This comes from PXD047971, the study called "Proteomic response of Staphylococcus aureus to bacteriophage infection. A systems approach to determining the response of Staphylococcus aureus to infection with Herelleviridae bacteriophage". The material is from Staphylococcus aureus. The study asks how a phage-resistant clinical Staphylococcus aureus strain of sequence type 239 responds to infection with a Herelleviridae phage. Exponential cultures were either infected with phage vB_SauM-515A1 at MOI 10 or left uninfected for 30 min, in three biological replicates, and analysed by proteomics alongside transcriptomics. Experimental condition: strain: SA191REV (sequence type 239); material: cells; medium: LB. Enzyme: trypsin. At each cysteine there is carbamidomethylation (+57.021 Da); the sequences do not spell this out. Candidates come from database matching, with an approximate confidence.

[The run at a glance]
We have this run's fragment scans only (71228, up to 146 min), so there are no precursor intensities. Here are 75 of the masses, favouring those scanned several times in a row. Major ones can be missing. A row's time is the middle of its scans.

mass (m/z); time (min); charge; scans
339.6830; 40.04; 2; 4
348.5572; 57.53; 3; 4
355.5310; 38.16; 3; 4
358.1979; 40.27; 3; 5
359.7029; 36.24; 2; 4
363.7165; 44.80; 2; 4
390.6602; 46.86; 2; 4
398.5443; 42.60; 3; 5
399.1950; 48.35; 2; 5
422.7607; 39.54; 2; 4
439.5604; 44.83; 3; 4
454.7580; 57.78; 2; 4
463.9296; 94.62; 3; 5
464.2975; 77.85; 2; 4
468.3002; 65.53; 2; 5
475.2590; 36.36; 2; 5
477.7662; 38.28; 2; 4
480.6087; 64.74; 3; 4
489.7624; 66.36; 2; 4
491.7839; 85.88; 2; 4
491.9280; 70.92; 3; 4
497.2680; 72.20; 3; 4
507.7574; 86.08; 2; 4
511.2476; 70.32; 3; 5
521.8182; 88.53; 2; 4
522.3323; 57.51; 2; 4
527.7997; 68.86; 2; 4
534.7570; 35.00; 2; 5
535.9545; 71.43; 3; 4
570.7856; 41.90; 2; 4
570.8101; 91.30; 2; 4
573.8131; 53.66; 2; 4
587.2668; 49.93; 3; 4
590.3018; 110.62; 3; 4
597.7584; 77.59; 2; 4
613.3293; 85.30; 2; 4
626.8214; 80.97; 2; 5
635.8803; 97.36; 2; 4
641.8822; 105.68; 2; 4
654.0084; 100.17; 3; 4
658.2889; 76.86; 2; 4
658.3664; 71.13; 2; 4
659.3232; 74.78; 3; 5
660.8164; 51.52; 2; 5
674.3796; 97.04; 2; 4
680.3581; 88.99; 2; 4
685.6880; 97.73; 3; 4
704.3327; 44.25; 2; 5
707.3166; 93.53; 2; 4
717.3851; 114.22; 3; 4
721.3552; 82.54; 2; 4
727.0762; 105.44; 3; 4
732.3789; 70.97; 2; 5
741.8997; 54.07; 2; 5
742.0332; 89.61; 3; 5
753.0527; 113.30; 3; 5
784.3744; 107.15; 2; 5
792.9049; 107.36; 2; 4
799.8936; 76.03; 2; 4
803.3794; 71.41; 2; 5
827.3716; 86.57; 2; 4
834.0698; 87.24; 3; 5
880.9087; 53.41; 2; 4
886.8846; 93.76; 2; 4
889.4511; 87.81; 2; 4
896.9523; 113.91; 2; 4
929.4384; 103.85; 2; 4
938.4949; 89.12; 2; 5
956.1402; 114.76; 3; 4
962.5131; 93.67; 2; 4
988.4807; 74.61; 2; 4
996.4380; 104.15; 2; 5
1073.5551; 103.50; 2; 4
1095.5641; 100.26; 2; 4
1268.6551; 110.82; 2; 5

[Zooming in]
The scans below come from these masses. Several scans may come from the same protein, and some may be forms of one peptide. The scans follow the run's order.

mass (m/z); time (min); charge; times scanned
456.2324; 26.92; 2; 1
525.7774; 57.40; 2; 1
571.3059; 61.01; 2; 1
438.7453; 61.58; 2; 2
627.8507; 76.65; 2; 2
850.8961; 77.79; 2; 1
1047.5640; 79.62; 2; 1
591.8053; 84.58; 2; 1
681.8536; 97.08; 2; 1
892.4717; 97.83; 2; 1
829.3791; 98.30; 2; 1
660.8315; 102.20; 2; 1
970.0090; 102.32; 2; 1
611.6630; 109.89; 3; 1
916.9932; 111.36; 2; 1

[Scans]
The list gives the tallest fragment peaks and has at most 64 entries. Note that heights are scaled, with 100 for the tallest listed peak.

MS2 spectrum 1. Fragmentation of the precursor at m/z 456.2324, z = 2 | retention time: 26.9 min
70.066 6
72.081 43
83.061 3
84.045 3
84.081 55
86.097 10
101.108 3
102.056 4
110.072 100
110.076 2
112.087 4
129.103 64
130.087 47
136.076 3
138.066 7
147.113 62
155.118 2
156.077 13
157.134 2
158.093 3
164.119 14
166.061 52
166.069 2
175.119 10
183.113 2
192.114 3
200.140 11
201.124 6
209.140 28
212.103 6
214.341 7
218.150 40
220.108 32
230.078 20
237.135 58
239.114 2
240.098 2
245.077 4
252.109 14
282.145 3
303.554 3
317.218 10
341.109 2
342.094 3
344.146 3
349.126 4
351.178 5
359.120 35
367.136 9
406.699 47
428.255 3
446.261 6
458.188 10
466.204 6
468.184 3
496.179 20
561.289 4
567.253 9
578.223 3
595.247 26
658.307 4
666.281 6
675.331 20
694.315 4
Best match: VHNDEVAK - confident
Protein: Porphobilinogen deaminase (hemC, P64340)
Peaks accounted for:
147.11  y1 +K
218.15  y2 +A
317.22  y3 +V
446.26  y4 +E
561.29  y5 +D
675.33  y6 +N
406.70  y7++ +H
237.14  b2 +VH
351.18  b3 +N
466.20  b4 +D
595.25  b5 +E
694.32  b6 +V
129.10  y1-H2O
130.09  y1-NH3
200.14  y2-H2O
201.12  y2-NH3
428.26  y4-H2O
658.31  y6-NH3
578.22  b5-NH3
209.14  a2
567.25  a5
230.08  int. ND
245.08  int. DE
252.11  int. HN
341.11  int. NDE-H2O
344.15  int. DEV
359.12  int. NDE
367.14  int. HND
458.19  int. NDEV
496.18  int. HNDE
72.08  imm V
84.05  imm E-H2O
84.08  imm K-NH3
101.11  imm K
102.06  imm E
110.07  imm H

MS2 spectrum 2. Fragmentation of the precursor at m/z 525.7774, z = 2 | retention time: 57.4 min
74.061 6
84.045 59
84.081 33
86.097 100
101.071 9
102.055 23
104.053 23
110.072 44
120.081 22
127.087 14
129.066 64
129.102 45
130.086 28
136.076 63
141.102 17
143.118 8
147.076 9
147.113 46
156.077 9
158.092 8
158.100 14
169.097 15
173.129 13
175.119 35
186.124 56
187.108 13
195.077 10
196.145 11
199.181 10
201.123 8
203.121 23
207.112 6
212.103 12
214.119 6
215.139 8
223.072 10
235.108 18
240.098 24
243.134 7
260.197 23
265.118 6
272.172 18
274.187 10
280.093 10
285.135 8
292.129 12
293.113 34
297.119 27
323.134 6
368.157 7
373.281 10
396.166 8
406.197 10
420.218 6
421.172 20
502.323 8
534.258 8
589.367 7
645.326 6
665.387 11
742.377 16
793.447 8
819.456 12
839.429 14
Best match: EQGAYEIIK - probable
Protein: Porphobilinogen deaminase (hemC, P64340)
Peaks accounted for:
147.11  y1 +K
260.20  y2 +I
373.28  y3 +I
502.32  y4 +E
665.39  y5 +Y
793.45  y7 +GA
129.10  y1-H2O
130.09  y1-NH3
240.10  b2-H2O
297.12  b3-H2O
368.16  b4-H2O
102.06  a1
292.13  int. GAY
406.20  int. YEI
421.17  int. GAYE
84.05  imm E-H2O
84.08  imm K-NH3
86.10  imm L/I
101.07  imm Q
136.08  imm Y

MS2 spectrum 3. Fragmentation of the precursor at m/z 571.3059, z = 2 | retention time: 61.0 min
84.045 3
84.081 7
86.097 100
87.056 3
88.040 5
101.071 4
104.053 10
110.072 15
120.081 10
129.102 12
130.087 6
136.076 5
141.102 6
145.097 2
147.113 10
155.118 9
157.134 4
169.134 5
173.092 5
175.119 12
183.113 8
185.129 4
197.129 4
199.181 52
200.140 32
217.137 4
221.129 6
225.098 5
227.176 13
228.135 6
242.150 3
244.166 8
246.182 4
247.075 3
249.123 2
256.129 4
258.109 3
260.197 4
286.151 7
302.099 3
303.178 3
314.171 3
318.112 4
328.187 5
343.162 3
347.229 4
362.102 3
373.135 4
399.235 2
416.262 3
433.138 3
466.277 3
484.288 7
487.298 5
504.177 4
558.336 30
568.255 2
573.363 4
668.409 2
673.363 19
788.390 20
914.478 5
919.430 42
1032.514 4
Best match: NIDMAIHSLK - confident
Protein: Porphobilinogen deaminase (hemC, P64340)
Peaks accounted for:
147.11  y1 +K
260.20  y2 +L
347.23  y3 +S
484.29  y4 +H
668.41  y6 +AI
914.48  y8 +DM
228.14  b2 +NI
343.16  b3 +D
129.10  y1-H2O
130.09  y1-NH3
466.28  y4-H2O
87.06  a1
200.14  a2
318.11  int. DMA
84.08  imm K-NH3
86.10  imm L/I
88.04  imm D
104.05  imm M
110.07  imm H

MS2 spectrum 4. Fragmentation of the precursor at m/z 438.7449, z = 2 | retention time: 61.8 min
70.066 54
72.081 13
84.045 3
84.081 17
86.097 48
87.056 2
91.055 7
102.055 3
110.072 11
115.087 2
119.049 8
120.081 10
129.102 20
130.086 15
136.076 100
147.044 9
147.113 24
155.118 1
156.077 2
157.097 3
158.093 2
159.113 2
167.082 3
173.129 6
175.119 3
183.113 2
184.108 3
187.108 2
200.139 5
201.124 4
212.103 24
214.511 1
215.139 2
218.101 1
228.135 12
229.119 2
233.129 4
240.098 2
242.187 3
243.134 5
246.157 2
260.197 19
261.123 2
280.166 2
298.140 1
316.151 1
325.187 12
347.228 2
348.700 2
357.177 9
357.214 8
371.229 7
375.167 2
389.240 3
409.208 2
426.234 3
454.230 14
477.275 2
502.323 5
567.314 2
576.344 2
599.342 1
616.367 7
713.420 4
Best match: YPNLEIK - confident
Protein: Porphobilinogen deaminase (hemC, P64340)
Peaks accounted for:
147.11  y1 +K
260.20  y2 +I
389.24  y3 +E
502.32  y4 +L
616.37  y5 +N
713.42  y6 +P
357.21  y6++
261.12  b2 +YP
375.17  b3 +N
129.10  y1-H2O
130.09  y1-NH3
242.19  y2-H2O
371.23  y3-H2O
599.34  y5-NH3
348.70  y6-NH3++
233.13  a2
184.11  int. PN-CO
200.14  int. NL-CO
212.10  int. PN
215.14  int. LE-CO
228.14  int. NL
243.13  int. LE
325.19  int. PNL
357.18  int. NLE
454.23  int. PNLE
567.31  int. PNLEI
70.07  imm P
84.05  imm E-H2O
84.08  imm K-NH3
86.10  imm L/I
87.06  imm N
102.06  imm E
136.08  imm Y

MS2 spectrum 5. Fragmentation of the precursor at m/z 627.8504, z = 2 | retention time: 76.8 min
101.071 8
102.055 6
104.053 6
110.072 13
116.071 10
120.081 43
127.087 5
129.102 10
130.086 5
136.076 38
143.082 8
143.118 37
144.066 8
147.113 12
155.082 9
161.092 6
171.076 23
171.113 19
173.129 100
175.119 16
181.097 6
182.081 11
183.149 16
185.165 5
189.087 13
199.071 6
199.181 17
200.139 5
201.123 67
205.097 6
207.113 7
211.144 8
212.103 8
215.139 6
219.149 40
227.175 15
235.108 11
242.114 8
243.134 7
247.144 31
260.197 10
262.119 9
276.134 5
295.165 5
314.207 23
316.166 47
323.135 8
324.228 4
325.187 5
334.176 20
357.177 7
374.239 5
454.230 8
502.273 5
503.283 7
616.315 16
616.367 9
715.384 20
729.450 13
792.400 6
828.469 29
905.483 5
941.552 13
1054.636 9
Best match: AVEPNLEIEIK - probable
Protein: Porphobilinogen deaminase (hemC, P64340)
Peaks accounted for:
147.11  y1 +K
260.20  y2 +I
171.11  b2 +AV
129.10  y1-H2O
130.09  y1-NH3
143.12  a2
102.06  imm E
Likely co-fragmented peptide: TVLILVNAQQR (2+), giving y1 175.12, b2 201.12, b3 314.21, y4 502.27, y5 616.32, y6 715.38, y7 828.47, y8 941.55, y9 1054.64

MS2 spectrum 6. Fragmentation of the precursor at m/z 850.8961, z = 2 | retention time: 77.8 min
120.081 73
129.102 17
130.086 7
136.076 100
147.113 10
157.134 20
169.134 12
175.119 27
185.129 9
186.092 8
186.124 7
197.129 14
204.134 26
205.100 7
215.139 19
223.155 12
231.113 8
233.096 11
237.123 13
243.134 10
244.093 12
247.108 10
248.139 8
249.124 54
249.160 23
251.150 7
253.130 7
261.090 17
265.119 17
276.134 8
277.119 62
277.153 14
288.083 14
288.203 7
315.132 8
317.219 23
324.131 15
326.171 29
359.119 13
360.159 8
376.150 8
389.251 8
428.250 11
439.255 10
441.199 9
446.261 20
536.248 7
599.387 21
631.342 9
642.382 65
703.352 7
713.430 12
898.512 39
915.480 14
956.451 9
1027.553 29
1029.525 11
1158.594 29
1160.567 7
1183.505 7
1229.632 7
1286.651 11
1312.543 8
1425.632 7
Best match: FEYTMNGTDPVELGK - confident
Protein: Porphobilinogen deaminase (hemC, P64340)
Peaks accounted for:
147.11  y1 +K
204.13  y2 +G
317.22  y3 +L
446.26  y4 +E
642.38  y6 +PV
915.48  y9 +GTD
1029.53  y10 +N
1160.57  y11 +M
277.12  b2 +FE
129.10  y1-H2O
130.09  y1-NH3
186.12  y2-H2O
428.25  y4-H2O
249.12  a2
169.13  int. PV-CO
197.13  int. PV
205.10  int. TM-CO
215.14  int. EL-CO
233.10  int. TM
237.12  int. YT-CO
243.13  int. EL
247.11  int. YT-H2O
265.12  int. YT
326.17  int. PVE
439.26  int. PVEL
441.20  int. DPVE
120.08  imm F
136.08  imm Y

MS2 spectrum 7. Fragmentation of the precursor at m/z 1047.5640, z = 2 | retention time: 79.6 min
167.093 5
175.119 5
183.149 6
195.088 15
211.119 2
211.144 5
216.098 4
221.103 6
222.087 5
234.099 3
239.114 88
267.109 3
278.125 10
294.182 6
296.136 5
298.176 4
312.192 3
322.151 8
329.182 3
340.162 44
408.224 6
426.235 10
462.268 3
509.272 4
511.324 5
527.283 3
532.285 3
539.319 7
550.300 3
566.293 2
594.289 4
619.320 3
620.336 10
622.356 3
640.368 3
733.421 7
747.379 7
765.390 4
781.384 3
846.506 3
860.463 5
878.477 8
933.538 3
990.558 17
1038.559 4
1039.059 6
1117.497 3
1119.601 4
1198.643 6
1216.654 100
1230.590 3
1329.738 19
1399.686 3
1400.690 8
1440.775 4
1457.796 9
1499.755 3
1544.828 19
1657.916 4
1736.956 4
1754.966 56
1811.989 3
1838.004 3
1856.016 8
Best match: THTPLSQLPEGSIIGTSSLR - confident
Protein: Porphobilinogen deaminase (hemC, P64340)
Peaks accounted for:
175.12  y1 +R
462.27  y4 +SSL
620.34  y6 +GT
733.42  y7 +I
846.51  y8 +I
933.54  y9 +S
990.56  y10 +G
1119.60  y11 +E
1216.65  y12 +P
1329.74  y13 +L
1457.80  y14 +Q
1544.83  y15 +S
1657.92  y16 +L
1754.97  y17 +P
1856.02  y18 +T
239.11  b2 +TH
340.16  b3 +T
550.30  b5 +PL
765.39  b7 +SQ
878.48  b8 +L
1198.64  y12-H2O
1440.78  y14-NH3
1736.96  y17-H2O
1838.00  y18-H2O
221.10  b2-H2O
322.15  b3-H2O
532.29  b5-H2O
619.32  b6-H2O
747.38  b7-H2O
211.12  a2
1038.56  precursor-H2O++
1039.06  precursor-NH3++
183.15  int. PL-CO
211.14  int. PL
216.10  int. SQ
294.18  int. TPL-H2O
298.18  int. PLS
312.19  int. TPL
329.18  int. LSQ
426.24  int. PLSQ
539.32  int. PLSQL

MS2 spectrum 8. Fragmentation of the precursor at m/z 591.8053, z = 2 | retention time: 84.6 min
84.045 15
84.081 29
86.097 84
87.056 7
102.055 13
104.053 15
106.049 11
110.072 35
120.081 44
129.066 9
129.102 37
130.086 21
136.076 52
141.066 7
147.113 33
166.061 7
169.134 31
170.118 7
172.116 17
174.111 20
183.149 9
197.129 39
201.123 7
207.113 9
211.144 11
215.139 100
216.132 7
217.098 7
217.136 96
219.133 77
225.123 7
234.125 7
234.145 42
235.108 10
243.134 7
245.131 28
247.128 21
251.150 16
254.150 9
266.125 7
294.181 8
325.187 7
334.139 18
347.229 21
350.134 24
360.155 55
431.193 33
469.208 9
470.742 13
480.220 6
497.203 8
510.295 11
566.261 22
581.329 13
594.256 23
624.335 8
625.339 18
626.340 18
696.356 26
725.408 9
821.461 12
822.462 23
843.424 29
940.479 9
Best match: ELPFDAYISK - confident
Protein: Porphobilinogen deaminase (hemC, P64340)
Peaks accounted for:
147.11  y1 +K
234.15  y2 +S
347.23  y3 +I
510.30  y4 +Y
581.33  y5 +A
696.36  y6 +D
843.42  y7 +F
940.48  y8 +P
470.74  y8++
243.13  b2 +EL
129.10  y1-H2O
130.09  y1-NH3
216.13  y2-H2O
225.12  b2-H2O
102.06  a1
215.14  a2
334.14  int. FDA
350.13  int. DAY
360.16  int. PFD
431.19  int. PFDA
497.20  int. FDAY
594.26  int. PFDAY
84.05  imm E-H2O
84.08  imm K-NH3
86.10  imm L/I
120.08  imm F
136.08  imm Y

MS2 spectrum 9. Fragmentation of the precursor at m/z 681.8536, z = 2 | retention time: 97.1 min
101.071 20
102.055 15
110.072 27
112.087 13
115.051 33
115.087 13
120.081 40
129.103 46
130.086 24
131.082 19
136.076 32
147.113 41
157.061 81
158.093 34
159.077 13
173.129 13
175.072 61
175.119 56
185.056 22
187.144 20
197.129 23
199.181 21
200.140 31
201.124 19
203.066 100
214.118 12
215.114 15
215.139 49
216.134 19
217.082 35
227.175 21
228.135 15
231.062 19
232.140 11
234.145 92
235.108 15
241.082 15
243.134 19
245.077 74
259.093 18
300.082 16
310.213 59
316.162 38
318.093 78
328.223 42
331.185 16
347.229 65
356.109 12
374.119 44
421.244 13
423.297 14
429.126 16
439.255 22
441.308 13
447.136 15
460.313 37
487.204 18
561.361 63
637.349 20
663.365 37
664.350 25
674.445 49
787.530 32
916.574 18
Best match: SDDEELLTLLSK - confident
Protein: Porphobilinogen deaminase (hemC, P64340)
Peaks accounted for:
147.11  y1 +K
234.15  y2 +S
347.23  y3 +L
460.31  y4 +L
561.36  y5 +T
674.45  y6 +L
787.53  y7 +L
916.57  y8 +E
203.07  b2 +SD
318.09  b3 +D
447.14  b4 +E
129.10  y1-H2O
130.09  y1-NH3
216.13  y2-H2O
185.06  b2-H2O
300.08  b3-H2O
429.13  b4-H2O
175.07  a2
310.21  int. LLT-H2O
328.22  int. LLT
356.11  int. DEE-H2O
374.12  int. DEE
441.31  int. LLTL
487.20  int. DEEL
102.06  imm E

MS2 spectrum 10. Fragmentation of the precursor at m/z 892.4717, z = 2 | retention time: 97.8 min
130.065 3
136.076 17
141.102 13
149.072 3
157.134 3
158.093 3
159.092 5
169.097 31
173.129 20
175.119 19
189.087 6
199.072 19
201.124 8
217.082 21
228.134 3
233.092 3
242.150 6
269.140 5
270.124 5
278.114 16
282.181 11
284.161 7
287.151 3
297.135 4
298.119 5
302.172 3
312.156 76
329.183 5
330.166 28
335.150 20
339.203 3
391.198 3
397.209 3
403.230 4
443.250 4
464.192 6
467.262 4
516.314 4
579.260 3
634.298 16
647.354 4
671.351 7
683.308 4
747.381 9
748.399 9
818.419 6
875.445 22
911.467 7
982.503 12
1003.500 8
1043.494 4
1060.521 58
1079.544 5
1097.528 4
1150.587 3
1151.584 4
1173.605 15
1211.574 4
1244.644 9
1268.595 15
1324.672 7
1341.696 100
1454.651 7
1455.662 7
Best match: DTLLPAIGQGALGIECR - confident
Protein: Porphobilinogen deaminase (hemC, P64340)
Peaks accounted for:
175.12  y1 +R
335.15  y2 +C
464.19  y3 +E
634.30  y5 +GI
747.38  y6 +L
818.42  y7 +A
875.45  y8 +G
1003.50  y9 +Q
1060.52  y10 +G
1173.61  y11 +I
1244.64  y12 +A
1341.70  y13 +P
671.35  y13++
217.08  b2 +DT
330.17  b3 +L
443.25  b4 +L
158.09  y1-NH3
1043.49  y10-NH3
1324.67  y13-NH3
199.07  b2-H2O
312.16  b3-H2O
189.09  a2
302.17  a3
141.10  int. PA-CO
169.10  int. PA
242.15  int. AIG
282.18  int. LPA
339.20  int. PAIG
467.26  int. PAIGQ
Likely co-fragmented peptide: SLQWGNDAYTMILDR (2+), giving b2 201.12, b3 329.18, y3 403.23, y4 516.31, y5 647.35, y6 748.40, y7 911.47, y8 982.50, y9 1097.53, y10 1211.57, y11 1268.60

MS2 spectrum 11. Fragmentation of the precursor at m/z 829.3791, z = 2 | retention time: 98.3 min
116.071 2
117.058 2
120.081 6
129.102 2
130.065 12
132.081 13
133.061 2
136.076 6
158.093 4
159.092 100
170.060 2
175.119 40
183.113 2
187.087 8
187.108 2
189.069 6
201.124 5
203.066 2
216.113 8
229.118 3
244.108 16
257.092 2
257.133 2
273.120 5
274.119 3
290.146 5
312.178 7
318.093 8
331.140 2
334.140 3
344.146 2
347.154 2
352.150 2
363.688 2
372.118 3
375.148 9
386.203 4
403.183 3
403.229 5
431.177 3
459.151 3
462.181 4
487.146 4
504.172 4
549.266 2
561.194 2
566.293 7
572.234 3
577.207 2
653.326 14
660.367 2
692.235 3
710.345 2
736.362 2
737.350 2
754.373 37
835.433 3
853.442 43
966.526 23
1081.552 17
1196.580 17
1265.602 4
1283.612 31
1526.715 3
Best match: MGWSDDIVTSYLDR - confident
Protein: Porphobilinogen deaminase (hemC, P64340)
Peaks accounted for:
175.12  y1 +R
290.15  y2 +D
403.23  y3 +L
566.29  y4 +Y
653.33  y5 +S
754.37  y6 +T
853.44  y7 +V
966.53  y8 +I
1081.55  y9 +D
1196.58  y10 +D
1283.61  y11 +S
1526.72  y13 +GW
189.07  b2 +MG
375.15  b3 +W
462.18  b4 +S
577.21  b5 +D
692.24  b6 +D
158.09  y1-NH3
273.12  y2-NH3
386.20  y3-NH3
549.27  y4-NH3
736.36  y6-H2O
737.35  y6-NH3
835.43  y7-H2O
1265.60  y11-H2O
347.15  a3
183.11  int. VT-H2O
201.12  int. VT
203.07  int. SD
216.11  int. GW-CO
229.12  int. DI
244.11  int. GW
274.12  int. WS
318.09  int. SDD
331.14  int. GWS
334.14  int. TSY-H2O
344.15  int. DDI
352.15  int. TSY
431.18  int. SDDI
504.17  int. WSDD
136.08  imm Y
159.09  imm W

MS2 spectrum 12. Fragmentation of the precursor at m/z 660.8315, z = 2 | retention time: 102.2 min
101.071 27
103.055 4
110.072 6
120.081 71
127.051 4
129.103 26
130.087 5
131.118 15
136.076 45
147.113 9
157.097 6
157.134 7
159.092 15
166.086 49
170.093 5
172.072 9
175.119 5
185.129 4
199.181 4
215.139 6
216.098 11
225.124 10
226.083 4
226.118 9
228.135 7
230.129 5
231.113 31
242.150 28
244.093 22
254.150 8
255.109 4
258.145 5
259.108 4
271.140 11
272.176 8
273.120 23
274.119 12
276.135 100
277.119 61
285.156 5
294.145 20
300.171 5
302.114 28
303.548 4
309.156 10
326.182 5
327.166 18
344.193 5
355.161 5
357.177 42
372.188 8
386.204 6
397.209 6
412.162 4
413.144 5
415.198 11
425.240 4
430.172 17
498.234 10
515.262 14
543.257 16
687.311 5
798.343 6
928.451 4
Best match: no reliable match

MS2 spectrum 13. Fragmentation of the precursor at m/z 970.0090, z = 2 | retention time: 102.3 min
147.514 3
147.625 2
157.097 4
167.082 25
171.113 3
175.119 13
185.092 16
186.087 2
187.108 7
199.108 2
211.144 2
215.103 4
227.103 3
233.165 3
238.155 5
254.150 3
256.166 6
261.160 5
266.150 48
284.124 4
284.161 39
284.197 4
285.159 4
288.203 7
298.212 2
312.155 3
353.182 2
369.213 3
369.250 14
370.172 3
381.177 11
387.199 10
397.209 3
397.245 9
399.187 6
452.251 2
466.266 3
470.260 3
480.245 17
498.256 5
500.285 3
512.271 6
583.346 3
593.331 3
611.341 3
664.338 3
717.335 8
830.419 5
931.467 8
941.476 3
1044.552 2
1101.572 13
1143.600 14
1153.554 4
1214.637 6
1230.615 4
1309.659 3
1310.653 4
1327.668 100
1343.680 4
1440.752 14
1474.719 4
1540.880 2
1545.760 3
Best match: DVPSVIPEGLTLGCIPDR selected as M+1 - confident
Protein: Porphobilinogen deaminase (hemC, P64340)
Peaks accounted for:
175.12  y1 +R
387.20  y3 +PD
500.29  y4 +I
717.34  y6 +GC
830.42  y7 +L
931.47  y8 +T
1044.55  y9 +L
1101.57  y10 +G
1230.62  y11 +E
1327.67  y12 +P
664.34  y12++
1440.75  y13 +I
215.10  b2 +DV
312.16  b3 +P
399.19  b4 +S
498.26  b5 +V
611.34  b6 +I
370.17  y3-NH3
1309.66  y12-H2O
1310.65  y12-NH3
381.18  b4-H2O
480.25  b5-H2O
593.33  b6-H2O
187.11  a2
284.16  a3
470.26  a5
583.35  a6
157.10  int. PS-CO
167.08  int. PS-H2O
171.11  int. GL
185.09  int. PS
199.11  int. PE-CO
211.14  int. IP
227.10  int. PE
284.12  int. PEG
397.21  int. IPEG
397.25  int. PSVI

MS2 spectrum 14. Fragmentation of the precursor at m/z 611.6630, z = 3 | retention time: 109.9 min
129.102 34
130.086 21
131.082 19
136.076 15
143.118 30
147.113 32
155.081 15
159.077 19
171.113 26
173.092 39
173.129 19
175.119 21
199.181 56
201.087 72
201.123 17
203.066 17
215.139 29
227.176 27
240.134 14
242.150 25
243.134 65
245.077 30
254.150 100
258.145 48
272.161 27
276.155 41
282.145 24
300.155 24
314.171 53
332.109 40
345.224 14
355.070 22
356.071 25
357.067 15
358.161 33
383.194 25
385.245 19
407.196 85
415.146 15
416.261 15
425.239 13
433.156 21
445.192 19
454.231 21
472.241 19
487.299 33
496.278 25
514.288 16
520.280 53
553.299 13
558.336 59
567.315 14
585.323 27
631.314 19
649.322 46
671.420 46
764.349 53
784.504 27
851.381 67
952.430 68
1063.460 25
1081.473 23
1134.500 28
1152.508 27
Best match: LQTEDYDAIILAAAGLR - probable
Protein: Porphobilinogen deaminase (hemC, P64340)
Peaks accounted for:
175.12  y1 +R
345.22  y3 +GL
416.26  y4 +A
487.30  y5 +A
558.34  y6 +A
671.42  y7 +L
784.50  y8 +I
242.15  b2 +LQ
472.24  b4 +TE
454.23  b4-H2O
136.08  imm Y
Likely co-fragmented peptide: ASLIEAVAETSDELMEK (3+), giving y1 147.11, b2 159.08, b3 272.16, y2 276.16, b4 385.25, y3 407.20, b5 514.29, y4 520.28, b6 585.32, y5 649.32, y6 764.35, y7 851.38, y8 952.43, y9 1081.47, y10 1152.51

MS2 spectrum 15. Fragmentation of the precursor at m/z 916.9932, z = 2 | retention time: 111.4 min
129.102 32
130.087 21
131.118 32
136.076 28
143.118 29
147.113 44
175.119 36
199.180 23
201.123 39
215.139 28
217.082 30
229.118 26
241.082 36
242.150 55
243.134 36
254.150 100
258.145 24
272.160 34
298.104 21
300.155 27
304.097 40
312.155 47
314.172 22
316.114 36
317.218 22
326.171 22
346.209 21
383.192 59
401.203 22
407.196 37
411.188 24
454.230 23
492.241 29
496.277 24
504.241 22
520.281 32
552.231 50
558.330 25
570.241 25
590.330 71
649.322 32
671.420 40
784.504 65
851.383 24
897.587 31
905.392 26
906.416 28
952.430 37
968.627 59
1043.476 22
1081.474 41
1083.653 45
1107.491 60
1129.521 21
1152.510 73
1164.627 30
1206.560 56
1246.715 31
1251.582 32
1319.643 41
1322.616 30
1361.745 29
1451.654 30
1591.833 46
Same neutral mass as scan 14, in a different charge state. Recurring here: scan 14's b2, y1, y7 and y8.
Best match: LQTEDYDAIILAAAGLR - confident
Protein: Porphobilinogen deaminase (hemC, P64340)
Peaks accounted for:
175.12  y1 +R
671.42  y7
784.50  y8 +I
897.59  y9 +I
968.63  y10 +A
1083.65  y11 +D
1246.72  y12 +Y
1361.75  y13 +D
1591.83  y15 +TE
242.15  b2 +LQ
326.17  b3-NH3
454.23  b4-H2O
570.24  b5-NH3
300.16  int. DAI
136.08  imm Y

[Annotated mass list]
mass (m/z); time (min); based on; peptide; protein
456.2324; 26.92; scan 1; VHNDEVAK; hemC
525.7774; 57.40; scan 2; EQGAYEIIK; hemC
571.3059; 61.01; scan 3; NIDMAIHSLK; hemC
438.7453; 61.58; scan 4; YPNLEIK; hemC
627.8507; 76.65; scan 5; AVEPNLEIEIK; hemC
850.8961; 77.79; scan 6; FEYTMNGTDPVELGK; hemC
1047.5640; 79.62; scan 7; THTPLSQLPEGSIIGTSSLR; hemC
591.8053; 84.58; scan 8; ELPFDAYISK; hemC
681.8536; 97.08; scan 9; SDDEELLTLLSK; hemC
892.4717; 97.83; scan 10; DTLLPAIGQGALGIECR; hemC
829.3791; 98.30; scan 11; MGWSDDIVTSYLDR; hemC
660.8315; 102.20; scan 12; not assigned; -
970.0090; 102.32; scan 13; DVPSVIPEGLTLGCIPDR selected as M+1; hemC
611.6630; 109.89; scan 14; LQTEDYDAIILAAAGLR; hemC
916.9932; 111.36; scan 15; LQTEDYDAIILAAAGLR; hemC

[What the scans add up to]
- Scans 1, 2, 3, 4, 5, 6, 7, 8, 9, 10, 11, 13, 14 and 15: 13 peptides of Porphobilinogen deaminase (hemC, P64340). These scans cover residues 27-37, 72-129, 138-144, 157-173, 175-225, 272-286 and 294-302 of its 308 residues.